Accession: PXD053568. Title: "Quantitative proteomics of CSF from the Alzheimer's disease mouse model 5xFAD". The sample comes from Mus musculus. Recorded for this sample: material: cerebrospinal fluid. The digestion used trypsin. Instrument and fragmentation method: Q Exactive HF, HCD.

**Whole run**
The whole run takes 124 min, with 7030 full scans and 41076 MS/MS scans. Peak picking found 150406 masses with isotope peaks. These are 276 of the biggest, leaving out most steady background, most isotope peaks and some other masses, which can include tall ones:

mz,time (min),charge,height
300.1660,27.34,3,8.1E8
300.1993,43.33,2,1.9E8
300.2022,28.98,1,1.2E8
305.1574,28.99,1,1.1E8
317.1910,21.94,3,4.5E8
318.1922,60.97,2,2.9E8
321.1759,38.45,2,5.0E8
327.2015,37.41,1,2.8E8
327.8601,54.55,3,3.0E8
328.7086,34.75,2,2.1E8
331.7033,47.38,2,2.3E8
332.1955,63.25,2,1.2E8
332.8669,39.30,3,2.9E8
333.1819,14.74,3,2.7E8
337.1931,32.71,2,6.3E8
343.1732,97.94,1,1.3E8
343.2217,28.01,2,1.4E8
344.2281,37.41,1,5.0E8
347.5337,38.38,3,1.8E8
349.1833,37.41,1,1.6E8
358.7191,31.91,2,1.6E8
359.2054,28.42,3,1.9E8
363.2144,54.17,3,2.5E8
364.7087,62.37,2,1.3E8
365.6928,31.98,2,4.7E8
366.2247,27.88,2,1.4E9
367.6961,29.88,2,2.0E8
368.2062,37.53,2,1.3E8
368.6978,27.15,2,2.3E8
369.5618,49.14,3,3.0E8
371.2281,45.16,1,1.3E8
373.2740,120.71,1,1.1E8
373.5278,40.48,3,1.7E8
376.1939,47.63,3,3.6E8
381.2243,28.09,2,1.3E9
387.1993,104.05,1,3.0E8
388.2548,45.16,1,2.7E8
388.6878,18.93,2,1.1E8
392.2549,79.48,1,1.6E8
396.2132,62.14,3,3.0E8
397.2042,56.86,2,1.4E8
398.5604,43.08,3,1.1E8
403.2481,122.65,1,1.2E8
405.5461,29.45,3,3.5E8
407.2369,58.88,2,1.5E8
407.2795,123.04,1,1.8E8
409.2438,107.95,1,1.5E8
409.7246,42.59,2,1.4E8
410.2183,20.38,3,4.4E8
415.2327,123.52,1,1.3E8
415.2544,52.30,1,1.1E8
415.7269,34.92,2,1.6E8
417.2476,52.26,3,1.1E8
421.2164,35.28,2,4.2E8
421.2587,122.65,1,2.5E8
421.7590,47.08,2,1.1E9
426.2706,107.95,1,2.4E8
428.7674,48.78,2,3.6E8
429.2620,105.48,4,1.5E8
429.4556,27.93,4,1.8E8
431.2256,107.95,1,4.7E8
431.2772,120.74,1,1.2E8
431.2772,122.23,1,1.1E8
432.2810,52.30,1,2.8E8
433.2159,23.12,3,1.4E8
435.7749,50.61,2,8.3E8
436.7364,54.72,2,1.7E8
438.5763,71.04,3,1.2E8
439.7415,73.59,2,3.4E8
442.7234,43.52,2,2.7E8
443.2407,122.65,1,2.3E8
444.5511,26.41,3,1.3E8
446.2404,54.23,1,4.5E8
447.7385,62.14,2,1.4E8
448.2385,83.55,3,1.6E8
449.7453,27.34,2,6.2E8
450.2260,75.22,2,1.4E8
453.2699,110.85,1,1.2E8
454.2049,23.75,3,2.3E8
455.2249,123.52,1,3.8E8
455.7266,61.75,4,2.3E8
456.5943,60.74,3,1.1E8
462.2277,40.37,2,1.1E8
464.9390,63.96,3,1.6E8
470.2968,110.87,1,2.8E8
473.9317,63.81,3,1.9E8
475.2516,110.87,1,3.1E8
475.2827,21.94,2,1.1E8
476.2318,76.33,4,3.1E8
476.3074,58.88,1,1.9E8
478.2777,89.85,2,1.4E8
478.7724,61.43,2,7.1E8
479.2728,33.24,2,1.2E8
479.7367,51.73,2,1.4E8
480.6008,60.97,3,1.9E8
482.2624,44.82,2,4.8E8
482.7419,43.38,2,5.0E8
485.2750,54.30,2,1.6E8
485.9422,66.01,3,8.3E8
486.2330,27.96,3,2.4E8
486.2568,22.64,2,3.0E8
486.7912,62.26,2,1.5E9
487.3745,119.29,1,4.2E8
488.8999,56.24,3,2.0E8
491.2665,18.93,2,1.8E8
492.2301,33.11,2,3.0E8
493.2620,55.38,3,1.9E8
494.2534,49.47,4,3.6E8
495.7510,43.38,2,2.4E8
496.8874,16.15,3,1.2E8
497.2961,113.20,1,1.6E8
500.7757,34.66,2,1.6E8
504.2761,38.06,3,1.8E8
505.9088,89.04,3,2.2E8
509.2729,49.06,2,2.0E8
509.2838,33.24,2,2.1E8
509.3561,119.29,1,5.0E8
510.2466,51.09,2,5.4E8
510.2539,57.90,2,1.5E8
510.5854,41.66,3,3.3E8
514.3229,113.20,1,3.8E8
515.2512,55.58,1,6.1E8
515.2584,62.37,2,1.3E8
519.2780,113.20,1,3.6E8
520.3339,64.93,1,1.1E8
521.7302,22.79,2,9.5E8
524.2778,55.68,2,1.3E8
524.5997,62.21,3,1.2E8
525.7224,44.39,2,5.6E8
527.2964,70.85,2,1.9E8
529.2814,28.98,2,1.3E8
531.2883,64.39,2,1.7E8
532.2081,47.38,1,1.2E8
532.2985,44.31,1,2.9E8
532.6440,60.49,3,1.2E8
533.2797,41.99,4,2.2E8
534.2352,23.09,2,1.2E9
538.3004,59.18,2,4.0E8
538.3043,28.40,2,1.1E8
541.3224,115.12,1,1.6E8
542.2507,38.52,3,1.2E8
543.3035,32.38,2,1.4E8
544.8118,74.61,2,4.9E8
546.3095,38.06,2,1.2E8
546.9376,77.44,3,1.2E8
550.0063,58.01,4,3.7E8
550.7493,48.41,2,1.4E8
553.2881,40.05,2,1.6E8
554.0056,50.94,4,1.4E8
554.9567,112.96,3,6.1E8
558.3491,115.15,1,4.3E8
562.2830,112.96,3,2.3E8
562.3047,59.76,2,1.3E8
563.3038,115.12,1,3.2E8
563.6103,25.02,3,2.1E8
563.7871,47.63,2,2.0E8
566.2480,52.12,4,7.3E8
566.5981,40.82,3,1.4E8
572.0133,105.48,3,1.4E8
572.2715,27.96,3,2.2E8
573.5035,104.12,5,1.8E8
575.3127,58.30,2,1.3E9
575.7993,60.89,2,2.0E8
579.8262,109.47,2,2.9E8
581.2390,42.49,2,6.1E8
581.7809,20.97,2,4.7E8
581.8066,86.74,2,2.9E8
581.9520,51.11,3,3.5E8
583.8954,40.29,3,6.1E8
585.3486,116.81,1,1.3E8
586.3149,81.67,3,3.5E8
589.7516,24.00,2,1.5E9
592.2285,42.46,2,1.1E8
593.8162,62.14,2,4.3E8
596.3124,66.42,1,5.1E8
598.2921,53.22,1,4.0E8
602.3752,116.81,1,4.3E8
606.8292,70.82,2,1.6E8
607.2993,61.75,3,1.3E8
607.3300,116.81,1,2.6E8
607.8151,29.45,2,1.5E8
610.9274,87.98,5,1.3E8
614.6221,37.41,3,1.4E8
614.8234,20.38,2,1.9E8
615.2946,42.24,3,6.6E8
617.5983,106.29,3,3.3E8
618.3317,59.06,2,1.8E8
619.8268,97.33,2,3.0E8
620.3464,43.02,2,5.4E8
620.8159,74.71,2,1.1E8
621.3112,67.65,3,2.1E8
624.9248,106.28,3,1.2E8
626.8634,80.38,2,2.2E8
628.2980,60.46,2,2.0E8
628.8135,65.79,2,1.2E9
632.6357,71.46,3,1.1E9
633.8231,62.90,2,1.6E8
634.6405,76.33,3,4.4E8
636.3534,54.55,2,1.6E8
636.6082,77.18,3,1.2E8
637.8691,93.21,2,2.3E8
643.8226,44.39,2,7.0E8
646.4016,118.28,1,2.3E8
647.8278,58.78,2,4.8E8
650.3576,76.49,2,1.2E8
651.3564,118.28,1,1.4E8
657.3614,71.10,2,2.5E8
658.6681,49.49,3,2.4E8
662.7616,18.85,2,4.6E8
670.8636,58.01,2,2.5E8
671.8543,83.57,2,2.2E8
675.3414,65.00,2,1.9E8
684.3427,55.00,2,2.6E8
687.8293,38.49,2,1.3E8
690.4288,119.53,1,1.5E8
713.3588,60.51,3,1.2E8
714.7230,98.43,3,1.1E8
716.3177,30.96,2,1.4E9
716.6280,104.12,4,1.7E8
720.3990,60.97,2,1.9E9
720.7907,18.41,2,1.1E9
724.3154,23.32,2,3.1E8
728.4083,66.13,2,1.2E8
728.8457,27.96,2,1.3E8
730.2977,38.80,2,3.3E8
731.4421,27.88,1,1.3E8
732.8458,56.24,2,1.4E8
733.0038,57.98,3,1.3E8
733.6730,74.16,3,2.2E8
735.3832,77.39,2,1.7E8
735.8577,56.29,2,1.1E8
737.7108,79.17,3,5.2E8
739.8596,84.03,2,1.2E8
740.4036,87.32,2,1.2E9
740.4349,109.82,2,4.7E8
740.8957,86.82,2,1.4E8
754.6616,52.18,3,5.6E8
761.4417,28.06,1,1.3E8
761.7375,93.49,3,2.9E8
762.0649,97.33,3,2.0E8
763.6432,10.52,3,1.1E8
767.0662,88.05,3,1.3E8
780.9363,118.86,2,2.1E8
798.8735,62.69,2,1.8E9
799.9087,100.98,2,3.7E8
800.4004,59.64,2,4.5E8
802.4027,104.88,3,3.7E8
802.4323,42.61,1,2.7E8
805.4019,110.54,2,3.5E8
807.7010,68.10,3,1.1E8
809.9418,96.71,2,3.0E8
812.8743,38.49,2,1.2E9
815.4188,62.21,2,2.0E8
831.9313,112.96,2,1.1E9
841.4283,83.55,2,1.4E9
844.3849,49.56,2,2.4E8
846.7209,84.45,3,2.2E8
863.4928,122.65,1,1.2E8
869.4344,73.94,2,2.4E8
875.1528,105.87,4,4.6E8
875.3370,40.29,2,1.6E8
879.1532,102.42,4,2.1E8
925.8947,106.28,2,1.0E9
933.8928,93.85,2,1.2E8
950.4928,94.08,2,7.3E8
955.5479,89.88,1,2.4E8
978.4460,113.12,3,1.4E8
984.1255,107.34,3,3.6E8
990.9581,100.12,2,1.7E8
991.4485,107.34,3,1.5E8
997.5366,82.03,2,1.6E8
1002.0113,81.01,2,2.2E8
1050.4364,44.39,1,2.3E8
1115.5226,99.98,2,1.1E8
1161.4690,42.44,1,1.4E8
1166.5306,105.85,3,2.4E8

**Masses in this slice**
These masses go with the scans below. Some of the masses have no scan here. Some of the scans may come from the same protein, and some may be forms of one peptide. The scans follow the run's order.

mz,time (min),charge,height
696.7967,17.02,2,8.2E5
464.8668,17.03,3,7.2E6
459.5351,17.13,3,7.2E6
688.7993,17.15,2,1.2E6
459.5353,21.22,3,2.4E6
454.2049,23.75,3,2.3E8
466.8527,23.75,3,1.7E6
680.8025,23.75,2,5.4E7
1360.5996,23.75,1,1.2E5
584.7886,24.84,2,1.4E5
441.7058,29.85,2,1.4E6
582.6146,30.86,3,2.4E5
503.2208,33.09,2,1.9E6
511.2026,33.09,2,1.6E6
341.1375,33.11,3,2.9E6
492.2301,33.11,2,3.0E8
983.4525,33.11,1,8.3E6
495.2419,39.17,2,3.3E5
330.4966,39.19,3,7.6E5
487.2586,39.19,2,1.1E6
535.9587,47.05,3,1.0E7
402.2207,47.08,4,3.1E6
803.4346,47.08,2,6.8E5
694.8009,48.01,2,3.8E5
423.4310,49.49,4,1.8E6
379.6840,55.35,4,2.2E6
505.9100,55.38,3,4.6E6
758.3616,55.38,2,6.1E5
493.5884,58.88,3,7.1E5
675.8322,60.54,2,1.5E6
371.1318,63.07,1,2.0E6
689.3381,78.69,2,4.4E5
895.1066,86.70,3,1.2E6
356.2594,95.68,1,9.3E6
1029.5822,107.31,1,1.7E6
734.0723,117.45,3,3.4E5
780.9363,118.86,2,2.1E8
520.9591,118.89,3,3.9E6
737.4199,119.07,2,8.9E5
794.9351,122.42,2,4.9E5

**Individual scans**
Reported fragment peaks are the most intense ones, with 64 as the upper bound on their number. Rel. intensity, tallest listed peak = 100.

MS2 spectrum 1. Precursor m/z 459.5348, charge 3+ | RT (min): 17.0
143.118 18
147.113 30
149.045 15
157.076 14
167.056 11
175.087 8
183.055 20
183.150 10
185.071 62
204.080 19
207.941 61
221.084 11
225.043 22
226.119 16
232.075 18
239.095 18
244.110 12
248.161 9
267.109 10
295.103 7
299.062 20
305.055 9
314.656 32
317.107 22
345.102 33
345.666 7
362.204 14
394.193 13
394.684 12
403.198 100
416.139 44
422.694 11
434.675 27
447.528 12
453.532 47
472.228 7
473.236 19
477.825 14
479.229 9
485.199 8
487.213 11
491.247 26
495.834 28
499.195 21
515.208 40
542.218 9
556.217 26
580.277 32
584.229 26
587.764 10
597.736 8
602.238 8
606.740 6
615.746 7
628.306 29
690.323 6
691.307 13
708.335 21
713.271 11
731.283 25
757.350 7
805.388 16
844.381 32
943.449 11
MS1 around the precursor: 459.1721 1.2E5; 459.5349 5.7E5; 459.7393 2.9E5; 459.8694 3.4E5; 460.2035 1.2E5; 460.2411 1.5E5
Rank 1: W(+15.99)C(+57.02)AVSEHENTK, 90%
Explained peaks:
| m/z | ion |
|---|---|
| 453.532 | prec-H2O^3 |
| 416.139 | b3-H2O |
| 515.208 | b4-H2O |
| 345.102 | b2-H2O |
| 844.381 | y7 |
| 314.656 | y5^2 |
| 147.113 | y1 |
| 628.306 | y5 |
| 434.675 | b7-H2O^2 |
| 556.217 | b9-H2O^2 |
| 491.247 | y4 |
| 731.283 | b6-H2O |
| 499.195 | b8-H2O^2 |
| 473.236 | y4-H2O |
| 204.080 | int(C(+57.02)A-CO) |
| 232.075 | int(C(+57.02)A) |
| 362.204 | y3 |
| 422.694 | y7^2 |
| 943.449 | y8 |
| 267.109 | int(EH) |
| 587.764 | y10^2 |
| 248.161 | y2 |
| 175.087 | a1 |
| 602.238 | b5-H2O |
| 472.228 | y8^2 |
| 615.746 | b10^2 |
| 757.350 | y6 |
| 606.740 | b10-H2O^2 |

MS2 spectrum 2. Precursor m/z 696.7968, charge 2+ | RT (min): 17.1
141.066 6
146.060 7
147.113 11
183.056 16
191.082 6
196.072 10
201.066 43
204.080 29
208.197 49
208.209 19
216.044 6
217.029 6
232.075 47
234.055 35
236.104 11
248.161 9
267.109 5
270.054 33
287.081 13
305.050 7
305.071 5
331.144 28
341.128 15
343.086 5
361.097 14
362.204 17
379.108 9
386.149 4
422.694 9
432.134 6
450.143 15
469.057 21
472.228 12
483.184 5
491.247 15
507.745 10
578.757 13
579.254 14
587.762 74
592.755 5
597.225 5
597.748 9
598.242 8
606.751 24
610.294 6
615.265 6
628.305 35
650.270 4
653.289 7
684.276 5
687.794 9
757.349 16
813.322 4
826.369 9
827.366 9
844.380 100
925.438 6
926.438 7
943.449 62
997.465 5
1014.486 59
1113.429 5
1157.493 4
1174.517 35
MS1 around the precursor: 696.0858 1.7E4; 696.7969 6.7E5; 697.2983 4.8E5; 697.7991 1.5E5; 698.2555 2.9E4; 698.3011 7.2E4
Against scan 1, this peptide measures about 16.00 Da heavier. The peaks in common include scan 1's y4, y5, y6, y7, y7^2, y8, y8^2 and y10^2.
Rank 1: W(+31.99)C(+57.02)AVSEHENTK, 90%
Explained peaks:
| m/z | ion |
|---|---|
| 844.380 | y7 |
| 587.762 | y10^2 |
| 943.449 | y8 |
| 1014.486 | y9 |
| 232.075 | int(C(+57.02)A) |
| 1174.517 | y10 |
| 628.305 | y5 |
| 204.080 | int(C(+57.02)A-CO) |
| 331.144 | int(C(+57.02)AV) |
| 362.204 | y3 |
| 757.349 | y6 |
| 491.247 | y4 |
| 450.143 | b3 |
| 579.254 | y10-NH3^2 |
| 361.097 | b2-H2O |
| 578.757 | y10-H2O^2 |
| 472.228 | y8^2 |
| 147.113 | y1 |
| 507.745 | y9^2 |
| 687.794 | prec-H2O^2 |
| 248.161 | y2 |
| 422.694 | y7^2 |
| 379.108 | b2 |
| 826.369 | y7-H2O |
| 191.082 | a1 |
| 610.294 | y5-H2O |
| 432.134 | b3-H2O |
| 925.438 | y8-H2O |
| 997.465 | y9-NH3 |
| 483.184 | int(SEHE) |
| 267.109 | int(EH) |
| 1157.493 | y10-NH3 |

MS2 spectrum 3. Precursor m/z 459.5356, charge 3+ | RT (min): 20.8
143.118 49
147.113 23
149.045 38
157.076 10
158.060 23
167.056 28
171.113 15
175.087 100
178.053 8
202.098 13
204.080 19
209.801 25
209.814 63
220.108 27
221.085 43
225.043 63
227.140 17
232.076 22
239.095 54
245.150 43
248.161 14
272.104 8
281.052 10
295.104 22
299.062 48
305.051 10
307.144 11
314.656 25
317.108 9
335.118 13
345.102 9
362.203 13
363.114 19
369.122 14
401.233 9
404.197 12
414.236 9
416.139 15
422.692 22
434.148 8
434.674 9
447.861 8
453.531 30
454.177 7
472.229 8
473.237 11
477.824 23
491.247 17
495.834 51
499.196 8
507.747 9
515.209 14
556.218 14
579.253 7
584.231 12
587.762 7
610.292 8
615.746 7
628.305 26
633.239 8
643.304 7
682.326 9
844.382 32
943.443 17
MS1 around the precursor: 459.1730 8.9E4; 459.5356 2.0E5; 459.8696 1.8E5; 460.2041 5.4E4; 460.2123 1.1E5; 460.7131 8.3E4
Same precursor as scan 1, but 4 min later. Recurring here: scan 1's y4, y5, y5^2, y7, y7^2, y8, y8^2 and y10^2.
Rank 1: W(+15.99)C(+57.02)AVSEHENTK, 90%
Explained peaks:
| m/z | ion |
|---|---|
| 175.087 | a1 |
| 844.382 | y7 |
| 453.531 | prec-H2O^3 |
| 628.305 | y5 |
| 314.656 | y5^2 |
| 147.113 | y1 |
| 422.692 | y7^2 |
| 363.114 | b2 |
| 491.247 | y4 |
| 943.443 | y8 |
| 416.139 | b3-H2O |
| 556.218 | b9-H2O^2 |
| 515.209 | b4-H2O |
| 248.161 | y2 |
| 335.118 | a2 |
| 362.203 | y3 |
| 473.237 | y4-H2O |
| 345.102 | b2-H2O |
| 434.674 | b7-H2O^2 |
| 507.747 | y9^2 |
| 499.196 | b8-H2O^2 |
| 472.229 | y8^2 |
| 434.148 | b3 |
| 610.292 | y5-H2O |
| 615.746 | b10^2 |
| 579.253 | y10-NH3^2 |
| 587.762 | y10^2 |

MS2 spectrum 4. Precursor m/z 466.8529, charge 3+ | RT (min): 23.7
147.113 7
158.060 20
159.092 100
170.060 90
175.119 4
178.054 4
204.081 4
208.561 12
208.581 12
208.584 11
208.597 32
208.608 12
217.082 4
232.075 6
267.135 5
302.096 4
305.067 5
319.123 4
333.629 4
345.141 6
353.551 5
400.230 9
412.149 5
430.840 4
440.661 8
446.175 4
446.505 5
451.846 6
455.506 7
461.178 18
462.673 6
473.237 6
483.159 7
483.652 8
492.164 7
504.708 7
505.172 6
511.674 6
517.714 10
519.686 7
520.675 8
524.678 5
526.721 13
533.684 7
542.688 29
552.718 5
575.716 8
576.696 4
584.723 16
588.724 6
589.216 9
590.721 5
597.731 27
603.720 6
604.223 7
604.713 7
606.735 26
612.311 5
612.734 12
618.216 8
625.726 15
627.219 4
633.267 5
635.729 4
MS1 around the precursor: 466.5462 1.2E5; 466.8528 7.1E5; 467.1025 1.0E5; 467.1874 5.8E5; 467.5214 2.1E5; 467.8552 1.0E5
Rank 1: WC(+57.02)AVSEHENTK and a calcium ion in place of two protons (+37.947 Da), position not fixed by the fragments, 35%
Explained peaks:
| m/z | ion |
|---|---|
| 159.092 | imm W |
| 597.731 | y10-H2O^2 |
| 606.735 | y10^2 |
| 461.178 | prec-NH3^3 |
| 526.721 | y9^2 |
| 517.714 | y9-H2O^2 |
| 618.216 | b10-NH3^2 |
| 147.113 | y1 |
| 333.629 | y5^2 |
| 319.123 | a2 |

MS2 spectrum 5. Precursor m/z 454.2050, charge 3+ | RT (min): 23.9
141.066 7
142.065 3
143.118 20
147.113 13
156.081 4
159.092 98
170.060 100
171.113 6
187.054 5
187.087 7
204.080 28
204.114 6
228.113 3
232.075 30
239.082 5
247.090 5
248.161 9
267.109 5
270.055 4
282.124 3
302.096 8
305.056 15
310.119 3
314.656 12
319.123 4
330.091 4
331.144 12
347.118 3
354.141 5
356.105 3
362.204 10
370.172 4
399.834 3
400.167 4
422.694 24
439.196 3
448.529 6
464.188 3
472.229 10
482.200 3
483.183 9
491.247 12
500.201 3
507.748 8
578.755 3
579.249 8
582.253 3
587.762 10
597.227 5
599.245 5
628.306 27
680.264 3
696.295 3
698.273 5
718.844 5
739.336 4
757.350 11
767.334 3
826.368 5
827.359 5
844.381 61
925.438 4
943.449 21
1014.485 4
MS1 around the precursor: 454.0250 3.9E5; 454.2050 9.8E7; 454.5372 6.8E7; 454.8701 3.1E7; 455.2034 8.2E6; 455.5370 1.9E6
Against scan 1, this peptide measures about 15.99 Da lighter. The peaks in common include scan 1's y5, y5^2, y6, y7, y7^2, y8, y8^2 and y10^2.
Rank 1: WC(+57.02)AVSEHENTK, 99%
Explained peaks:
| m/z | ion |
|---|---|
| 159.092 | imm W |
| 844.381 | y7 |
| 232.075 | int(C(+57.02)A) |
| 204.080 | int(C(+57.02)A-CO) |
| 628.306 | y5 |
| 422.694 | y7^2 |
| 943.449 | y8 |
| 143.118 | int(AV-CO) |
| 147.113 | y1 |
| 314.656 | y5^2 |
| 331.144 | int(C(+57.02)AV) |
| 491.247 | y4 |
| 757.350 | y6 |
| 472.229 | y8^2 |
| 587.762 | y10^2 |
| 362.204 | y3 |
| 483.183 | int(SEHE) |
| 248.161 | y2 |
| 507.748 | y9^2 |
| 579.249 | y10-NH3^2 |
| 448.529 | prec-NH3^3 |
| 171.113 | int(AV) |
| 826.368 | y7-H2O |
| 267.109 | int(EH) |
| 827.359 | y7-NH3 |
| 354.141 | int(SEH) |
| 739.336 | y6-H2O |
| 319.123 | a2 |
| 370.172 | y6-H2O^2 |
| 1014.485 | y9 |
| 925.438 | y8-H2O |
| 347.118 | b2 |
| 578.755 | y10-H2O^2 |
| 500.201 | b8^2 |
| 482.200 | int(HENT) |

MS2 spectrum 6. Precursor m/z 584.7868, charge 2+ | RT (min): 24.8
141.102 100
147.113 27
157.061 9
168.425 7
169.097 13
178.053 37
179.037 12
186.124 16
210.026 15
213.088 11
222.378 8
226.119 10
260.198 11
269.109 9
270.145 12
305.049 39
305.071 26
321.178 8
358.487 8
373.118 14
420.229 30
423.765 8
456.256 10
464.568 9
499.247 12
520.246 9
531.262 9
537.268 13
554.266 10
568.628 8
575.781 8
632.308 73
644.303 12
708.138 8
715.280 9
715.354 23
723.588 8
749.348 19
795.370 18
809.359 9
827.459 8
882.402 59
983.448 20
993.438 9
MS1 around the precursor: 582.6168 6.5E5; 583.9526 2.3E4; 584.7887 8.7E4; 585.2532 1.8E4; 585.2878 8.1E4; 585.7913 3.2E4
Rank 1: (+57.02)-KTSYPDC(+57.02)IK, 65% or K(+57.02)TSYPDC(+57.02)IK, 25%
Explained peaks for the first candidate:
| m/z | ion |
|---|---|
| 632.308 | y5 |
| 882.402 | y7 |
| 420.229 | y3 |
| 147.113 | y1 |
| 983.448 | y8 |
| 749.348 | b6 |
| 795.370 | y6 |
| 186.124 | b1 |
| 373.118 | int(PDC(+57.02)) |
| 537.268 | b4 |
| 270.145 | b2-NH3 |
| 260.198 | y2 |
| 520.246 | b4-NH3 |
| 575.781 | prec-H2O^2 |

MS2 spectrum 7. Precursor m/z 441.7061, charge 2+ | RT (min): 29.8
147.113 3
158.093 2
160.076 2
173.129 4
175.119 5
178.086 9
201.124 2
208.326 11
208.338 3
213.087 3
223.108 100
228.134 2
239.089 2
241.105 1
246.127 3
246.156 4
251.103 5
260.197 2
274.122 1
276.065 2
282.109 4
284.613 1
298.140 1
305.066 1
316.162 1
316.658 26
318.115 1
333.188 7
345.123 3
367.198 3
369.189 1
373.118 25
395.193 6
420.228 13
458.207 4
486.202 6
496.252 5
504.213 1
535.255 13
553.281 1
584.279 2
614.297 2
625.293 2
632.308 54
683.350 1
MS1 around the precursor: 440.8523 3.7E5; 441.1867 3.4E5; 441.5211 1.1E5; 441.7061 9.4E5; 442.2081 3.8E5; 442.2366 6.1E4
Rank 1: SYPDC(+57.02)IK, 98%
Explained peaks:
| m/z | ion |
|---|---|
| 223.108 | a2 |
| 632.308 | y5 |
| 316.658 | y5^2 |
| 373.118 | int(PDC(+57.02)) |
| 420.228 | y3 |
| 535.255 | y4 |
| 486.202 | int(PDC(+57.02)I) |
| 251.103 | b2 |
| 213.087 | int(PD) |
| 147.113 | y1 |
| 246.127 | int(C(+57.02)I-CO) |
| 276.065 | int(DC(+57.02)) |
| 260.197 | y2 |
| 614.297 | y5-H2O |
| 274.122 | int(C(+57.02)I) |

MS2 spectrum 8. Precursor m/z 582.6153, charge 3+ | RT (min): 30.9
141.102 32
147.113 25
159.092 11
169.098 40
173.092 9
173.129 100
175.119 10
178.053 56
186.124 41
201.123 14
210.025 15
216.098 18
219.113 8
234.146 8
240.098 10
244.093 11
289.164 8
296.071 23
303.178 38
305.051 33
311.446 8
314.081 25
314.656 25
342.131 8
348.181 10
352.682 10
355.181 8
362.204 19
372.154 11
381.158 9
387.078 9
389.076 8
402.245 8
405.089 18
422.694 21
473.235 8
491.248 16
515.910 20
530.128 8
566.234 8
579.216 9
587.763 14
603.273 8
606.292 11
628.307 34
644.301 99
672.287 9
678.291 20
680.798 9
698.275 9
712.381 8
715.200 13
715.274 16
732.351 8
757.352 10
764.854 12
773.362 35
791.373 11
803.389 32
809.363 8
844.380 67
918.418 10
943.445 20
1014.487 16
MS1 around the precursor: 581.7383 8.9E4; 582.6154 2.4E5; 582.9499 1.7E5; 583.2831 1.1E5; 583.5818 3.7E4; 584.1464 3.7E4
Compared with scan 5, the neutral mass is about 385.23 Da heavier. The peaks in common include scan 5's y5, y5^2, y6, y7, y7^2, y8, y9 and y10^2. Moved by the same mass: scan 5's b2 to 732.351 (b5 here).
Rank 1: TVK(+57.02)WC(+57.02)AVSEHENTK, 90%
Explained peaks:
| m/z | ion |
|---|---|
| 173.129 | a2 |
| 844.380 | y7 |
| 773.362 | y12^2 |
| 628.307 | y5 |
| 803.389 | b6 |
| 314.656 | y5^2 |
| 147.113 | y1 |
| 422.694 | y7^2 |
| 943.445 | y8 |
| 515.910 | y12^3 |
| 362.204 | y3 |
| 216.098 | int(NT) |
| 491.248 | y4 |
| 1014.487 | y9 |
| 587.763 | y10^2 |
| 201.123 | b2 |
| 764.854 | y12-NH3^2 |
| 159.092 | imm W |
| 244.093 | int(EN) |
| 757.352 | y6 |
| 672.287 | y11-NH3^2 |
| 173.092 | y3-NH3^2 |
| 680.798 | y11^2 |
| 732.351 | b5 |
| 603.273 | int(K(+57.02)WC(+57.02)A) |
| 473.235 | y4-H2O |

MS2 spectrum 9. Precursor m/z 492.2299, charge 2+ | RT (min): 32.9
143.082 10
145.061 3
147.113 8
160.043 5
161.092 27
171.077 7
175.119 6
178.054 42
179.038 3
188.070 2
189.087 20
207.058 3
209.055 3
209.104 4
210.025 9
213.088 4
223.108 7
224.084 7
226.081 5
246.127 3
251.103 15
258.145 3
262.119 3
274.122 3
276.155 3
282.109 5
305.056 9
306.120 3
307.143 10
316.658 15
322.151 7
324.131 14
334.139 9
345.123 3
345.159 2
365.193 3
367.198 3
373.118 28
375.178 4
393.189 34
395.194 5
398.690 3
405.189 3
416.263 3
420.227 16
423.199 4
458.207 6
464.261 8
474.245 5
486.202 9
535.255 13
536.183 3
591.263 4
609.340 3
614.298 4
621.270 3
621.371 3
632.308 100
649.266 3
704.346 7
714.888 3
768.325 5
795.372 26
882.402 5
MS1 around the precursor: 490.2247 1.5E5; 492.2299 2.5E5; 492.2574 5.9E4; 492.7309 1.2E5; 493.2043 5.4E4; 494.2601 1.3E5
Against scan 7, the neutral mass is about 101.05 Da heavier. Recurring here: scan 7's y1, y3, y4, y5 and y5^2.
Rank 1: TSYPDC(+57.02)IK, 99%
Explained peaks:
| m/z | ion |
|---|---|
| 632.308 | y5 |
| 373.118 | int(PDC(+57.02)) |
| 161.092 | a2 |
| 795.372 | y6 |
| 189.087 | b2 |
| 420.227 | y3 |
| 251.103 | int(SY) |
| 316.658 | y5^2 |
| 535.255 | y4 |
| 486.202 | int(PDC(+57.02)I) |
| 334.139 | b3-H2O |
| 147.113 | y1 |
| 223.108 | int(SY-CO) |
| 171.077 | b2-H2O |
| 882.402 | y7 |
| 213.088 | int(PD) |
| 614.298 | y5-H2O |
| 274.122 | int(C(+57.02)I) |
| 246.127 | int(C(+57.02)I-CO) |
| 536.183 | int(YPDC(+57.02)) |

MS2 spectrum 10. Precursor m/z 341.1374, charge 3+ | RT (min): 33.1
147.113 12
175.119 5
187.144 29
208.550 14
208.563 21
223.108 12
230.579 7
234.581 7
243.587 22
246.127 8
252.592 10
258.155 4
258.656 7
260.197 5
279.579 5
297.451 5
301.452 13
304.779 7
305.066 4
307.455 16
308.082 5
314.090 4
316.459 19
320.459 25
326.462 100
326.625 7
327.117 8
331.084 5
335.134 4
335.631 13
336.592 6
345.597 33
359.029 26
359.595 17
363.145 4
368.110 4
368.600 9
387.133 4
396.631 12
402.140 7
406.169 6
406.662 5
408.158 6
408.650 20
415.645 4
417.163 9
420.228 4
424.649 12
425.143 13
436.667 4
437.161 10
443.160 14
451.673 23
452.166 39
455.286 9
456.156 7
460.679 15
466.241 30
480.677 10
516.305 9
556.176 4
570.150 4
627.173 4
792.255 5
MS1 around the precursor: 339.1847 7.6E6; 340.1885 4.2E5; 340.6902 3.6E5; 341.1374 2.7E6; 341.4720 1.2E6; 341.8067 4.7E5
Against scan 9, this peptide measures about 37.95 Da heavier. Shared peaks include scan 9's y1 and y3. Shifted by that mass, divided by the ion's charge: that scan's y5^2 to 335.631.
Rank 1: TSYPDC(+57.02)IK with a calcium ion in place of two protons (+37.947 Da); the site is not settled, 90%
Explained peaks:
| m/z | ion |
|---|---|
| 452.166 | y7-NH3^2 |
| 451.673 | y7-H2O^2 |
| 408.650 | y6-NH3^2 |
| 307.455 | y7^3 |
| 460.679 | y7^2 |
| 335.631 | y5^2 |
| 147.113 | y1 |
| 417.163 | y6^2 |
| 327.117 | y5-NH3^2 |
| 326.625 | y5-H2O^2 |
| 408.158 | y6-H2O^2 |
| 260.197 | y2 |
| 335.134 | prec-H2O^3 |
| 556.176 | y4-NH3 |
| 420.228 | y3 |

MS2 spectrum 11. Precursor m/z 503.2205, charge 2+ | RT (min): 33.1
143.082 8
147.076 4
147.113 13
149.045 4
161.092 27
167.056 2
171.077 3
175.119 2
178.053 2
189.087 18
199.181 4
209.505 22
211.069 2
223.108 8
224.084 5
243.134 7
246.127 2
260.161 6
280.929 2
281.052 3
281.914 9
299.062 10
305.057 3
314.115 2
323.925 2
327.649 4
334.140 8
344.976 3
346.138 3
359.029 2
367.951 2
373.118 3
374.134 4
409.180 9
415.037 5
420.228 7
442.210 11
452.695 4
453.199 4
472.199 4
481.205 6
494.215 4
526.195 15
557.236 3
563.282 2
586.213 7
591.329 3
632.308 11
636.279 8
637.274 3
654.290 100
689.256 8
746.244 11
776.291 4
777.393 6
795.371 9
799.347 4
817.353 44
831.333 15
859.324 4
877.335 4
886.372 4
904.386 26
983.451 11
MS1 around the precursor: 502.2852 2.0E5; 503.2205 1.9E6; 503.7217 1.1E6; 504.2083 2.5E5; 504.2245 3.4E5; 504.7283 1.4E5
Relative to scan 9, this peptide measures about 21.98 Da heavier. Recurring here: that scan's b2, y1 and y3. Moved by the same mass, divided by the ion's charge: scan 9's y4 to 557.236, y5 to 654.290, y5^2 to 327.649, y6 to 817.353, y7 to 904.386.
Rank 1: TSYPDC(+57.02)IK with a sodium ion in place of a proton (+21.982 Da) (unlocalised), 90%
Explained peaks:
| m/z | ion |
|---|---|
| 654.290 | y5 |
| 817.353 | y6 |
| 161.092 | a2 |
| 904.386 | y7 |
| 189.087 | b2 |
| 831.333 | a7 |
| 147.113 | y1 |
| 746.244 | b6 |
| 409.180 | y6^2 |
| 334.140 | b3-H2O |
| 636.279 | y5-H2O |
| 420.228 | y3 |
| 586.213 | b5 |
| 327.649 | y5^2 |
| 453.199 | y7^2 iso1 |
| 452.695 | y7^2 |
| 799.347 | y6-H2O |
| 859.324 | b7 |
| 886.372 | y7-H2O |
| 494.215 | prec-H2O^2 |
| 557.236 | y4 |
| 171.077 | b2-H2O |

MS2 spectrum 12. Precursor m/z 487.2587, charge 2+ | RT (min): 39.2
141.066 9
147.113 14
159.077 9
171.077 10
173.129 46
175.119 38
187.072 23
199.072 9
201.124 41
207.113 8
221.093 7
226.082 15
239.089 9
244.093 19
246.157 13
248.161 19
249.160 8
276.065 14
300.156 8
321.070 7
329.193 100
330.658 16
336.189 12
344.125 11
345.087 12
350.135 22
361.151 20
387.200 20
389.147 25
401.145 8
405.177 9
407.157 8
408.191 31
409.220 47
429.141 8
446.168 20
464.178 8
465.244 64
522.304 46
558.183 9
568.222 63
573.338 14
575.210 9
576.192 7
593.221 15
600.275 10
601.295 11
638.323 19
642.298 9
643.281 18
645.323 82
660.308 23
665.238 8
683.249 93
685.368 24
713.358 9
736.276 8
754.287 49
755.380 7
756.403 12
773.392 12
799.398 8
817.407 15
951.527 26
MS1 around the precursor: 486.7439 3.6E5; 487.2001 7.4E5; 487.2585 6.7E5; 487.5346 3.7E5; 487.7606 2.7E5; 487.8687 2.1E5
Rank 1: TVLPPDGPR with a sodium ion in place of a proton (+21.982 Da); the site is not settled, 90%
Explained peaks:
| m/z | ion |
|---|---|
| 329.193 | y3 |
| 645.323 | b6 |
| 173.129 | a2 |
| 201.124 | b2 |
| 175.119 | y1 |
| 389.147 | int(PPD(+21.98)G) |
| 660.308 | y6 |
| 387.200 | y7^2 |
| 643.281 | y6-NH3 |
| 330.658 | y6^2 |
| 773.392 | y7 |
| 642.298 | y6-H2O |
| 799.398 | b8 |
| 755.380 | y7-H2O |

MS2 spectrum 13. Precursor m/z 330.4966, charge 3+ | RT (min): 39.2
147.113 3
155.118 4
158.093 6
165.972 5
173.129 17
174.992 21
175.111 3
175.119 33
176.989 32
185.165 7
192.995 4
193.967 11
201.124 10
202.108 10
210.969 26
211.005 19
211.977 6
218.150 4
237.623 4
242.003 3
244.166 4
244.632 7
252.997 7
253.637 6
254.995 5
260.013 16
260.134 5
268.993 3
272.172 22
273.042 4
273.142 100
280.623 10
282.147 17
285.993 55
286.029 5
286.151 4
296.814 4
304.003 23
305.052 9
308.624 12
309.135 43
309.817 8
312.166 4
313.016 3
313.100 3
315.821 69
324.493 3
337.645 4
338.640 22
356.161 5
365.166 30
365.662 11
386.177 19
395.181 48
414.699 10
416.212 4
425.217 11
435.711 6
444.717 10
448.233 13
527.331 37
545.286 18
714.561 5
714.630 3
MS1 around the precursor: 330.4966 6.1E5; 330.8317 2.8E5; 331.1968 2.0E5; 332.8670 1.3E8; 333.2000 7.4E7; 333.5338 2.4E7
Compared with scan 12, this peptide measures about 15.97 Da heavier. Shared peaks include scan 12's b2 and y1. Moved by the same mass, divided by the ion's charge: scan 12's y6^2 to 338.640, y7^2 to 395.181.
Rank 1: TVLPPDGPR + a calcium ion in place of two protons (+37.947 Da) (site open), 90%
Explained peaks:
| m/z | ion |
|---|---|
| 395.181 | y7^2 |
| 175.119 | y1 |
| 338.640 | y6^2 |
| 272.172 | y2 |
| 386.177 | y7-H2O^2 |
| 173.129 | a2 |
| 444.717 | y8^2 |
| 201.124 | b2 |
| 158.093 | y1-NH3 |
| 435.711 | y8-H2O^2 |
| 312.166 | y3-NH3 |
| 296.814 | y8^3 |
| 324.493 | prec-H2O^3 |

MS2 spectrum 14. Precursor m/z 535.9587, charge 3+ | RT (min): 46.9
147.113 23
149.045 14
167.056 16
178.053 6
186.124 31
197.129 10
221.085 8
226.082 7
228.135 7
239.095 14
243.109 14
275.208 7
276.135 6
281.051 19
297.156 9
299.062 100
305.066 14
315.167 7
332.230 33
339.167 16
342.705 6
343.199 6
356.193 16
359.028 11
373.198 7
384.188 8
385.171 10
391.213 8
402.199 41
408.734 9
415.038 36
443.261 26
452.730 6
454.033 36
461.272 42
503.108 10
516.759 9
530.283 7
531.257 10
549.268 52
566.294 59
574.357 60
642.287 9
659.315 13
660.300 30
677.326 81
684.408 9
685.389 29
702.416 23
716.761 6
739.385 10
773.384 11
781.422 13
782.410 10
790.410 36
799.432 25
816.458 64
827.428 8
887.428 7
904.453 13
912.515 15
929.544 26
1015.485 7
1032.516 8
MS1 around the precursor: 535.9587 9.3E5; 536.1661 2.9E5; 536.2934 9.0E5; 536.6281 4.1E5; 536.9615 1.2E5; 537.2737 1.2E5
Rank 1: KGTDFQLNQLEGKK, 99%
Explained peaks:
| m/z | ion |
|---|---|
| 677.326 | b6 |
| 816.458 | y7 |
| 574.357 | y5 |
| 549.268 | b5 |
| 461.272 | y4 |
| 402.199 | b4 |
| 790.410 | b7 |
| 332.230 | y3 |
| 186.124 | b2 |
| 660.300 | b6-NH3 |
| 685.389 | y6-NH3 |
| 929.544 | y8 |
| 443.261 | y4-H2O |
| 799.432 | y7-NH3 |
| 147.113 | y1 |
| 702.416 | y6 |
| 339.167 | b6^2 |
| 356.193 | int(QLN) |
| 912.515 | y8-NH3 |
| 243.109 | int(NQ) |
| 659.315 | b6-H2O |
| 904.453 | b8 |
| 773.384 | b7-NH3 |
| 385.171 | b4-NH3 |
| 531.257 | b5-H2O |
| 739.385 | y13^2 |
| 684.408 | y6-H2O |
| 297.156 | int(EGK-H2O) |
| 516.759 | b9^2 |
| 408.734 | y7^2 |
| 1032.516 | b9 |
| 384.188 | b4-H2O |
| 275.208 | y2 |
| 228.135 | int(LN) |
| 315.167 | int(EGK) |
| 887.428 | b8-NH3 |
| 530.283 | prec-NH3^3 |
| 1015.485 | b9-NH3 |
| 343.199 | y6-NH3^2 |
| 276.135 | int(FQ) |
| 342.705 | y6-H2O^2 |
| 452.730 | b8^2 |

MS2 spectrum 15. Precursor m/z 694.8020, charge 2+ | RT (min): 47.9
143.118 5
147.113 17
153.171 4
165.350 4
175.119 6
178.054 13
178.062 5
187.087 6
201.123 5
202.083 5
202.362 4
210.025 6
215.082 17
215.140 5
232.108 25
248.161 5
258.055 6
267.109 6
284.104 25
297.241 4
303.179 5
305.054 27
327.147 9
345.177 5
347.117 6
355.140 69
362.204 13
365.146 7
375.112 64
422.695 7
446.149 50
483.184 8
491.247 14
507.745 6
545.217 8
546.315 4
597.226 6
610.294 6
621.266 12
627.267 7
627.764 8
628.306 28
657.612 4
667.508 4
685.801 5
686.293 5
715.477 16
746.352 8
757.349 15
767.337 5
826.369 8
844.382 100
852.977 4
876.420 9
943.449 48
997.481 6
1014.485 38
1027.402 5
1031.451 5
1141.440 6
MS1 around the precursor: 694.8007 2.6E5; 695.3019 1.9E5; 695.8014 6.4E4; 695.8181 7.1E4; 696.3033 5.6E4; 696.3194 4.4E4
Relative to scan 5, this peptide measures about 28.00 Da heavier. The peaks in common include that scan's y4, y5, y6, y7, y7^2, y8, y9 and y9^2. Moved by the same mass: scan 5's b2 to 375.112.
Rank 1: (+27.99)-WC(+57.02)AVSEHENTK, 90%
Explained peaks:
| m/z | ion |
|---|---|
| 844.382 | y7 |
| 375.112 | b2 |
| 446.149 | b3 |
| 943.449 | y8 |
| 1014.485 | y9 |
| 628.306 | y5 |
| 215.082 | b1 |
| 147.113 | y1 |
| 757.349 | y6 |
| 491.247 | y4 |
| 362.204 | y3 |
| 483.184 | int(SEHE) |
| 826.369 | y7-H2O |
| 545.217 | b4 |
| 422.695 | y7^2 |
| 347.117 | a2 |
| 1141.440 | b9 |
| 610.294 | y5-H2O |
| 267.109 | int(EH) |
| 187.087 | a1 |
| 507.745 | y9^2 |
| 345.177 | y3-NH3 |
| 1027.402 | b8 |
| 248.161 | y2 |
| 686.293 | prec-NH3^2 |
| 685.801 | prec-H2O^2 |

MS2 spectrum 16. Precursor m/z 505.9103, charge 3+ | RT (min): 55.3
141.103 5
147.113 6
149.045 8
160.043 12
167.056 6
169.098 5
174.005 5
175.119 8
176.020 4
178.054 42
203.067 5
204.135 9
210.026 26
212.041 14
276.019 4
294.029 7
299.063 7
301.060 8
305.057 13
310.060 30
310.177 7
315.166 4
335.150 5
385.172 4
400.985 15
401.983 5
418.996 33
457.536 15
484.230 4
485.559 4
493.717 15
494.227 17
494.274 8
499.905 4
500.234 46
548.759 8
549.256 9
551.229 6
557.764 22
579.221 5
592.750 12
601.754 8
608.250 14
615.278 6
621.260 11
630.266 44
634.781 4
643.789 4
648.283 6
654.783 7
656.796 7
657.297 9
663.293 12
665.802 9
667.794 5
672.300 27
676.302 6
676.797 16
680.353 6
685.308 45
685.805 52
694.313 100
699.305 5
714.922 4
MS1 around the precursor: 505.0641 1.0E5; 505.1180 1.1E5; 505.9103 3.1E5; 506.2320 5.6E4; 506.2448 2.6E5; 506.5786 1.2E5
Rank 1: KGTDFQLNQLEGK and a calcium ion in place of two protons (+37.947 Da), position not fixed by the fragments, 85%
Explained peaks:
| m/z | ion |
|---|---|
| 694.313 | y12^2 |
| 685.805 | y12-NH3^2 |
| 500.234 | prec-NH3^3 |
| 685.308 | b12^2 |
| 557.764 | y9^2 |
| 676.797 | b12-NH3^2 |
| 204.135 | y2 |
| 665.802 | y11^2 |
| 657.297 | b11^2 iso1 |
| 549.256 | y9-H2O^2 iso1 |
| 548.759 | y9-H2O^2 |
| 656.796 | b11^2 |
| 648.283 | b11-NH3^2 |
| 147.113 | y1 |
| 615.278 | y10^2 |
| 676.302 | b12-H2O^2 |
| 169.098 | b2-NH3 |
| 499.905 | prec-H2O^3 |
| 484.230 | y8^2 |
| 385.172 | b4-NH3 |

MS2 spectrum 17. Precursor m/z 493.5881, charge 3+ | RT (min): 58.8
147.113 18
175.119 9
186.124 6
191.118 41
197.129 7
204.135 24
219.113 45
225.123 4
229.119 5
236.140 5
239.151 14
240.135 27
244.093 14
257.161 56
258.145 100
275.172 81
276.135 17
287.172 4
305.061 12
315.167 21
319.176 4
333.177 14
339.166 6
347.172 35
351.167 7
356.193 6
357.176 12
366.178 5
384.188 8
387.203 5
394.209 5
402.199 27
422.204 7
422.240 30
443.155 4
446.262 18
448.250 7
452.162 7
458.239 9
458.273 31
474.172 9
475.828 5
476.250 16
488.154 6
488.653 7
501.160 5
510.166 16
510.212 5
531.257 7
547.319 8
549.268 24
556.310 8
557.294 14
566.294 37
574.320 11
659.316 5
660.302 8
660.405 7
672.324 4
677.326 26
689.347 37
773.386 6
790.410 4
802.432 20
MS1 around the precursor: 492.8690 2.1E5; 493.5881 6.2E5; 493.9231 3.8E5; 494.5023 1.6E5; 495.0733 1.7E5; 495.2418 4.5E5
Relative to scan 14, the neutral mass is about 127.11 Da lighter. Shared peaks include scan 14's b2, b4, b5, b6, b6^2, b7 and y1. Shifted by that mass: scan 14's y7 to 689.347 (y6 here), y8 to 802.432 (y7 here).
Rank 1: KGTDFQLN(+0.98)QLEGK, 99%
Explained peaks:
| m/z | ion |
|---|---|
| 689.347 | y6 |
| 402.199 | b4 |
| 677.326 | b6 |
| 204.135 | y2 |
| 549.268 | b5 |
| 315.167 | y3-H2O |
| 802.432 | y7 |
| 446.262 | y4 |
| 147.113 | y1 |
| 557.294 | y5-NH3 |
| 333.177 | y3 |
| 357.176 | int(QLN(+0.98)) |
| 574.320 | y5 |
| 384.188 | b4-H2O |
| 556.310 | y5-H2O |
| 660.302 | b6-NH3 |
| 531.257 | b5-H2O |
| 339.166 | b6^2 |
| 186.124 | b2 |
| 773.386 | b7-NH3 |
| 659.316 | b6-H2O |
| 790.410 | b7 |
| 672.324 | y6-NH3 |
| 287.172 | b3 |

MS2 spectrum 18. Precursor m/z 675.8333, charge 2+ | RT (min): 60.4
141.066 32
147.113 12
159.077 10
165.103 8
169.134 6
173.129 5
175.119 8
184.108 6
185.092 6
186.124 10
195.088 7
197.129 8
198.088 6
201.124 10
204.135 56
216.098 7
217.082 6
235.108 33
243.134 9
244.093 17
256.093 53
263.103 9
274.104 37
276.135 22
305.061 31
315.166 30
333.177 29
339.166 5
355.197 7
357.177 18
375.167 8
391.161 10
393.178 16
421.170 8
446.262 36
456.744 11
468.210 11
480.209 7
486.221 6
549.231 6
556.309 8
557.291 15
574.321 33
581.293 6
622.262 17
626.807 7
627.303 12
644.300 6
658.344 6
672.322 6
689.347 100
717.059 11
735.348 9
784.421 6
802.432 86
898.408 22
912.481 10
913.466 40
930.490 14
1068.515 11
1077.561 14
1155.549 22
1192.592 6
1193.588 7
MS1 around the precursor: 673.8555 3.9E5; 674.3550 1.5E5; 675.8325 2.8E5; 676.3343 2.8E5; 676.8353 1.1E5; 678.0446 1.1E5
Against scan 17, the neutral mass is about 128.09 Da lighter. Shared peaks include that scan's y1, y2, y3, y4, y5, y6 and y7. Moved by the same mass: scan 17's b3 to 159.077 (b2 here), b4 to 274.104 (b3 here), b5 to 421.170 (b4 here), b6 to 549.231 (b5 here).
Rank 1: GTDFQLN(+0.98)QLEGK, 99%
Explained peaks:
| m/z | ion |
|---|---|
| 689.347 | y6 |
| 802.432 | y7 |
| 204.135 | y2 |
| 256.093 | b3-H2O |
| 913.466 | y8-NH3 |
| 274.104 | b3 |
| 446.262 | y4 |
| 235.108 | int(DF-CO) |
| 574.321 | y5 |
| 141.066 | b2-H2O |
| 315.166 | y3-H2O |
| 333.177 | y3 |
| 276.135 | int(FQ) |
| 357.177 | int(QLN(+0.98)) |
| 244.093 | int(N(+0.98)Q) |
| 393.178 | a4 |
| 557.291 | y5-NH3 |
| 1077.561 | y9 |
| 930.490 | y8 |
| 147.113 | y1 |
| 456.744 | y8-H2O^2 |
| 391.161 | int(DFQ) |
| 159.077 | b2 |
| 912.481 | y8-H2O |
| 186.124 | y2-H2O |
| 243.134 | int(LE) |
| 263.103 | int(DF) |
| 421.170 | b4 |
| 556.309 | y5-H2O |
| 216.098 | int(N(+0.98)Q-CO) |
| 1193.588 | y10 iso1 |
| 672.322 | y6-NH3 |
| 486.221 | int(N(+0.98)QLE) |
| 644.300 | b6-H2O |
| 549.231 | b5 |
| 1192.592 | y10 |
| 217.082 | int(TD) |
| 784.421 | y7-H2O |

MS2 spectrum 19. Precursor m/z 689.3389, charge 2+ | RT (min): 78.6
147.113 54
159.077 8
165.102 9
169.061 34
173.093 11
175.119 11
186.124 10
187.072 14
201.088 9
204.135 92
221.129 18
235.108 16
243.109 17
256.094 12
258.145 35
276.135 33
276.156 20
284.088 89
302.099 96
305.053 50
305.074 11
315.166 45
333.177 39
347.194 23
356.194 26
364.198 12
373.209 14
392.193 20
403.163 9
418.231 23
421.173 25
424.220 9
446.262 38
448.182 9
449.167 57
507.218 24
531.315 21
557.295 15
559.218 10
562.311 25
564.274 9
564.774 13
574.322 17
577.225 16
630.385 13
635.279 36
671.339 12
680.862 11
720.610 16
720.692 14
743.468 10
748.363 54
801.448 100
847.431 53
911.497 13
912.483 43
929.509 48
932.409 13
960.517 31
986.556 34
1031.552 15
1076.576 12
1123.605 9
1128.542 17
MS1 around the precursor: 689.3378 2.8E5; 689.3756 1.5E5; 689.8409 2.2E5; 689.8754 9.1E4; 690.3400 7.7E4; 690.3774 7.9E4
Against scan 18, this peptide measures about 27.01 Da heavier. Shared peaks include that scan's y1, y2, y3, y4 and y5.
Rank 1: (+27.99)-GTDFQLNQLEGK, 90%
Explained peaks:
| m/z | ion |
|---|---|
| 801.448 | y7 |
| 302.099 | b3 |
| 204.135 | y2 |
| 284.088 | b3-H2O |
| 449.167 | b4 |
| 147.113 | y1 |
| 929.509 | y8 |
| 315.166 | y3-H2O |
| 912.483 | y8-NH3 |
| 333.177 | y3 |
| 446.262 | y4 |
| 169.061 | b2-H2O |
| 276.135 | int(FQ) |
| 356.194 | int(QLN) |
| 421.173 | a4 |
| 243.109 | int(NQ) |
| 574.322 | y5 |
| 577.225 | b5 |
| 557.295 | y5-NH3 |
| 187.072 | b2 |
| 911.497 | y8-H2O |
| 932.409 | b8 |
| 1076.576 | y9 |
| 671.339 | y6-NH3 |
| 186.124 | y2-H2O |
| 559.218 | b5-H2O |
| 159.077 | a2 |

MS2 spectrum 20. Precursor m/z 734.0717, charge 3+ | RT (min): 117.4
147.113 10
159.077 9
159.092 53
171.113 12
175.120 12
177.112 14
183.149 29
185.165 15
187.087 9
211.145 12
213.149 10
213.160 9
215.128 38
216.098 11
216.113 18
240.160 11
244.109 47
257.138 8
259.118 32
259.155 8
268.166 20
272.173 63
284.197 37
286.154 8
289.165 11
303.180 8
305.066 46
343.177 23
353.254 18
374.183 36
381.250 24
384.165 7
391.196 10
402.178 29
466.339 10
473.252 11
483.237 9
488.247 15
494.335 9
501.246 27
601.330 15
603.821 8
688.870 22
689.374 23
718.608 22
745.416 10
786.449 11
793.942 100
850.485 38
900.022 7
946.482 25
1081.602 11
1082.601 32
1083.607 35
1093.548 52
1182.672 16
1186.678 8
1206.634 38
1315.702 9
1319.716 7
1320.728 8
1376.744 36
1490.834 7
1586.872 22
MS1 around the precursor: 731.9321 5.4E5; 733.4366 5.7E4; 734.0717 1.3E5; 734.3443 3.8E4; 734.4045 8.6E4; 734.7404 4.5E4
Rank 1: SAGWVIPIGLLFC(+57.02)K(+57.02)LSEPR, 90%
Explained peaks:
| m/z | ion |
|---|---|
| 793.942 | y13^2 |
| 272.173 | y2 |
| 159.092 | imm W |
| 1093.548 | y8 |
| 244.109 | int(GW) |
| 1206.634 | y9 |
| 850.485 | y14^2 |
| 284.197 | int(IGL) |
| 374.183 | a4 |
| 1376.744 | y11 |
| 402.178 | b4 |
| 183.149 | int(IP-CO) |
| 501.246 | b5 |
| 946.482 | y7 |
| 381.250 | int(IPIG) |
| 343.177 | int(GWV) |
| 689.374 | y11^2 iso1 |
| 1586.872 | y13 |
| 688.870 | y11^2 |
| 268.166 | int(PIG) |
| 216.113 | int(GW-CO) |
| 488.247 | y4 |
| 185.165 | int(VI-CO) |
| 601.330 | y5 |
| 175.120 | y1 |
| 171.113 | int(IG) |
| 211.145 | int(IP) |
| 473.252 | a5 |
| 786.449 | y6 |
| 216.098 | b3 |
| 745.416 | y12^2 |
| 213.160 | int(VI) |
| 159.077 | b2 |
| 483.237 | b5-H2O |
| 494.335 | int(PIGLL) |
| 603.821 | y9^2 |
| 286.154 | int(WV) |
| 1320.728 | y10 iso1 |
| 1319.716 | y10 |
| 900.022 | y15^2 |
| 384.165 | b4-H2O |

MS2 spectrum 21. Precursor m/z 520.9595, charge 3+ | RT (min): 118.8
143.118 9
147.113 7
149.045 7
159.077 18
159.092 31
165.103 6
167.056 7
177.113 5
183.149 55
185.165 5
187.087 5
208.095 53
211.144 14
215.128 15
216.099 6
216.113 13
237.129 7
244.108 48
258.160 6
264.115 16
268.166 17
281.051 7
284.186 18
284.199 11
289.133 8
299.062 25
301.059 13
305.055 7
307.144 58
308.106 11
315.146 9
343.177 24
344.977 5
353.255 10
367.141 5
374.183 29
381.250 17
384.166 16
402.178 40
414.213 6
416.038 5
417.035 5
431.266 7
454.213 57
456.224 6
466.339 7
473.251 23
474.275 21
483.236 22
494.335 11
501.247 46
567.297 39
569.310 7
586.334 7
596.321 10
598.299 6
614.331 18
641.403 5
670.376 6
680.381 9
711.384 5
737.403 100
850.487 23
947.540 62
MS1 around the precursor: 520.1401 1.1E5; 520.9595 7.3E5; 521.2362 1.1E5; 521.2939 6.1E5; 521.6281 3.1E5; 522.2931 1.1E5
Compared with scan 20, this peptide measures about 639.34 Da lighter. Recurring here: that scan's b2, b3, b4 and b5. Moved by the same mass: that scan's y6 to 147.113 (y1 here), y7 to 307.144 (y2 here), y8 to 454.213 (y3 here), y9 to 567.297 (y4 here), y10 to 680.381 (y5 here).
Rank 1: SAGWVIPIGLLFC(+57.02)K, 99%
Explained peaks:
| m/z | ion |
|---|---|
| 737.403 | y6 |
| 947.540 | y8 |
| 307.144 | y2 |
| 454.213 | y3 |
| 183.149 | int(IP-CO) |
| 244.108 | int(GW) |
| 501.247 | b5 |
| 402.178 | b4 |
| 567.297 | y4 |
| 159.092 | imm W |
| 374.183 | a4 |
| 343.177 | int(GWV) |
| 850.487 | y7 |
| 473.251 | a5 |
| 483.236 | b5-H2O |
| 474.275 | y8^2 |
| 159.077 | b2 |
| 614.331 | b6 |
| 268.166 | int(PIG) |
| 381.250 | int(IPIG) |
| 384.166 | b4-H2O |
| 211.144 | int(IP) |
| 216.113 | int(GW-CO) |
| 494.335 | int(PIGLL) |
| 284.199 | int(IGL) |
| 308.106 | int(FC(+57.02)) |
| 596.321 | b6-H2O |
| 680.381 | y5 |
| 315.146 | int(AGW) |
| 289.133 | y2-H2O |
| 431.266 | int(GLLF) |
| 147.113 | y1 |
| 586.334 | a6 |
| 216.099 | b3 |
| 414.213 | int(AGWV) |
| 641.403 | int(PIGLLF) |
| 711.384 | b7 |

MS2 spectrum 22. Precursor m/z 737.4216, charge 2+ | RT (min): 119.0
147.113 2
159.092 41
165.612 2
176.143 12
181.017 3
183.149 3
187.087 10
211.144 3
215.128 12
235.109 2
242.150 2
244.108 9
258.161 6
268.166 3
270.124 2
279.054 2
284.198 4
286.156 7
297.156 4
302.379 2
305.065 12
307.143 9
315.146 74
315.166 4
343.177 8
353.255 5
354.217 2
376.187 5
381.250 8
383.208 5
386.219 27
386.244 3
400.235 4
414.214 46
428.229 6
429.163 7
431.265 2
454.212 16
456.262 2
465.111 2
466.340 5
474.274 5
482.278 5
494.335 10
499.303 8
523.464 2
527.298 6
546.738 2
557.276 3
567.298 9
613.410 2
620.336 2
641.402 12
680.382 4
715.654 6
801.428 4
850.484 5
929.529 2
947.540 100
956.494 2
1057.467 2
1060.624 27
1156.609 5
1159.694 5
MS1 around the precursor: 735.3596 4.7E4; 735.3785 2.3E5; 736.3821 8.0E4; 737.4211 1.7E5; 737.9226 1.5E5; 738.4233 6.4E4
Relative to scan 21, the neutral mass is about 87.03 Da lighter. Shared peaks include scan 21's y1, y2, y3, y4, y5, y7, y8 and y8^2. Shifted by that mass: that scan's b4 to 315.146 (b3 here), b5 to 414.214 (b4 here), b6 to 527.298 (b5 here).
Rank 1: AGWVIPIGLLFC(+57.02)K, 99%
Explained peaks:
| m/z | ion |
|---|---|
| 947.540 | y8 |
| 315.146 | b3 |
| 414.214 | b4 |
| 159.092 | imm W |
| 1060.624 | y9 |
| 386.219 | a4 |
| 454.212 | y3 |
| 641.402 | int(PIGLLF) |
| 494.335 | int(PIGLL) |
| 307.143 | y2 |
| 567.298 | y4 |
| 244.108 | int(GW) |
| 499.303 | a5 |
| 381.250 | int(IPIG) |
| 343.177 | int(GWV) |
| 286.156 | int(WV) |
| 258.161 | int(WV-CO) |
| 527.298 | b5 |
| 1159.694 | y10 |
| 850.484 | y7 |
| 474.274 | y8^2 |
| 680.382 | y5 |
| 284.198 | int(IGL) |
| 268.166 | int(PIG) |
| 211.144 | int(IP) |
| 183.149 | int(IP-CO) |
| 431.265 | int(GLLF) |
| 147.113 | y1 |
| 456.262 | int(GWVI) |

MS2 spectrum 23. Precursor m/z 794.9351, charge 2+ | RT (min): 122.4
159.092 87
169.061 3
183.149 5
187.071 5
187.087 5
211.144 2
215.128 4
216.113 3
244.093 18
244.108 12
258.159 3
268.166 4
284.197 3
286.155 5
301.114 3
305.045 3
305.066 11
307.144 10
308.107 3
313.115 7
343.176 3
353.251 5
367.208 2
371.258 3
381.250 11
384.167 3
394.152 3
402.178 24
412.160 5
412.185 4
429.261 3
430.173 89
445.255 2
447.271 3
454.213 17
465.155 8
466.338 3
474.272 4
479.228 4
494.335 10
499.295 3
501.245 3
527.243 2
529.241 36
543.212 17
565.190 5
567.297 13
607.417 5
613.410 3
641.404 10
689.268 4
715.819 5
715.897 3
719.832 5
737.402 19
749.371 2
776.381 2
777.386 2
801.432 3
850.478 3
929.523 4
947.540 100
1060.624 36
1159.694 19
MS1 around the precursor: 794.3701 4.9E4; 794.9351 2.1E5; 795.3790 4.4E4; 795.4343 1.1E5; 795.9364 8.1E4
Compared with scan 21, the neutral mass is about 28.00 Da heavier. Shared peaks include that scan's y2, y3, y4, y6, y8 and y8^2. Shifted by that mass: scan 21's b2 to 187.071, b3 to 244.093, b4 to 430.173, b5 to 529.241.
Rank 1: (+27.99)-SAGWVIPIGLLFC(+57.02)K, 90%
Explained peaks:
| m/z | ion |
|---|---|
| 947.540 | y8 |
| 430.173 | b4 |
| 159.092 | imm W |
| 529.241 | b5 |
| 1060.624 | y9 |
| 402.178 | a4 |
| 737.402 | y6 |
| 1159.694 | y10 |
| 244.093 | b3 |
| 454.213 | y3 |
| 567.297 | y4 |
| 244.108 | int(GW) |
| 381.250 | int(IPIG) |
| 494.335 | int(PIGLL) |
| 641.404 | int(PIGLLF) |
| 307.144 | y2 |
| 183.149 | int(IP-CO) |
| 187.071 | b2 |
| 412.160 | b4-H2O |
| 286.155 | int(WV) |
| 268.166 | int(PIG) |
| 474.272 | y8^2 |
| 501.245 | a5 |
| 169.061 | b2-H2O |
| 258.159 | int(WV-CO) |
| 308.107 | int(FC(+57.02)) |
| 343.176 | int(GWV) |
| 216.113 | int(GW-CO) |
| 284.197 | int(IGL) |
| 211.144 | int(IP) |

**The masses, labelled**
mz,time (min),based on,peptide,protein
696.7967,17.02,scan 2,W(+31.99)C(+57.02)AVSEHENTK,Tf
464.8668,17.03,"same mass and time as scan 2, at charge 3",W(+31.99)C(+57.02)AVSEHENTK,Tf
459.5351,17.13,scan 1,W(+15.99)C(+57.02)AVSEHENTK,Tf
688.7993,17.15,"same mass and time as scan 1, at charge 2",W(+15.99)C(+57.02)AVSEHENTK,Tf
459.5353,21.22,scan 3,W(+15.99)C(+57.02)AVSEHENTK,Tf
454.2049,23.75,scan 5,WC(+57.02)AVSEHENTK,Tf
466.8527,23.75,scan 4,WC(+57.02)AVSEHENTK + a calcium ion in place of two protons (+37.947 Da) (site open) (only a guess),"Tf, if the peptide is right"
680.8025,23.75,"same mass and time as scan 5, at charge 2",WC(+57.02)AVSEHENTK,Tf
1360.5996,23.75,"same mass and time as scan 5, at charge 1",WC(+57.02)AVSEHENTK,Tf
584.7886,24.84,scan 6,(+57.02)-KTSYPDC(+57.02)IK (site uncertain),Tf
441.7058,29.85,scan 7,SYPDC(+57.02)IK,Tf
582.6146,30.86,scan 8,TVK(+57.02)WC(+57.02)AVSEHENTK,Tf
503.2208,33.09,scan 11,TSYPDC(+57.02)IK + a sodium ion in place of a proton (+21.982 Da) (site open),Tf
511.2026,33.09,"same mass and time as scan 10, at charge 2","TSYPDC(+57.02)IK and a calcium ion in place of two protons (+37.947 Da), position not fixed by the fragments",Tf
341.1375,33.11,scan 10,TSYPDC(+57.02)IK with a calcium ion in place of two protons (+37.947 Da) (unlocalised),Tf
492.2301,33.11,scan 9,TSYPDC(+57.02)IK,Tf
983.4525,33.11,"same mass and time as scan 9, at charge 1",TSYPDC(+57.02)IK,Tf
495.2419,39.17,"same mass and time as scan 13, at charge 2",TVLPPDGPR + a calcium ion in place of two protons (+37.947 Da) (site open),Tf
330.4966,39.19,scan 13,"TVLPPDGPR, carrying a calcium ion in place of two protons (+37.947 Da) at an undetermined site",Tf
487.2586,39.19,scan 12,TVLPPDGPR with a sodium ion in place of a proton (+21.982 Da); the site is not settled,Tf
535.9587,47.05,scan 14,KGTDFQLNQLEGKK,Tf
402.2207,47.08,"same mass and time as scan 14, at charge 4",KGTDFQLNQLEGKK,Tf
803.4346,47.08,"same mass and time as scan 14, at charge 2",KGTDFQLNQLEGKK,Tf
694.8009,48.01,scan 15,(+27.99)-WC(+57.02)AVSEHENTK,Tf
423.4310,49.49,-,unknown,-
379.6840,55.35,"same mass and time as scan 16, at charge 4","KGTDFQLNQLEGK plus a calcium ion in place of two protons (+37.947 Da), site not determined",Tf
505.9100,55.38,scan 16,"KGTDFQLNQLEGK and a calcium ion in place of two protons (+37.947 Da), position not fixed by the fragments",Tf
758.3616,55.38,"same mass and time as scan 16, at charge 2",KGTDFQLNQLEGK + a calcium ion in place of two protons (+37.947 Da) (site open),Tf
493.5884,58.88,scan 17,KGTDFQLN(+0.98)QLEGK,Tf
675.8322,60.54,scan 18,GTDFQLN(+0.98)QLEGK,Tf
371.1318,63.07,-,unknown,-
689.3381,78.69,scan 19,(+27.99)-GTDFQLNQLEGK,Tf
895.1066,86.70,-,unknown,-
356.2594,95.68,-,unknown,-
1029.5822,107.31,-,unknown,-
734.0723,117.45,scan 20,SAGWVIPIGLLFC(+57.02)K(+57.02)LSEPR,Tf
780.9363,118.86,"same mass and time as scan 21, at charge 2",SAGWVIPIGLLFC(+57.02)K,Tf
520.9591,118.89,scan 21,SAGWVIPIGLLFC(+57.02)K,Tf
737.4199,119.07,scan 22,AGWVIPIGLLFC(+57.02)K,Tf
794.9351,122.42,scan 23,(+27.99)-SAGWVIPIGLLFC(+57.02)K,Tf

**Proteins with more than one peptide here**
- Scans 1, 2, 3, 5, 6, 7, 8, 9, 10, 11, 12, 13, 14, 15, 16, 17, 18, 19, 20, 21, 22 and 23: 12 peptides of Serotransferrin (Tf, Q921I1). These scans cover residues 24-37, 47-55, 61-69, 122-135 and 144-162 of its 697 residues. Scan 4 may belong here too.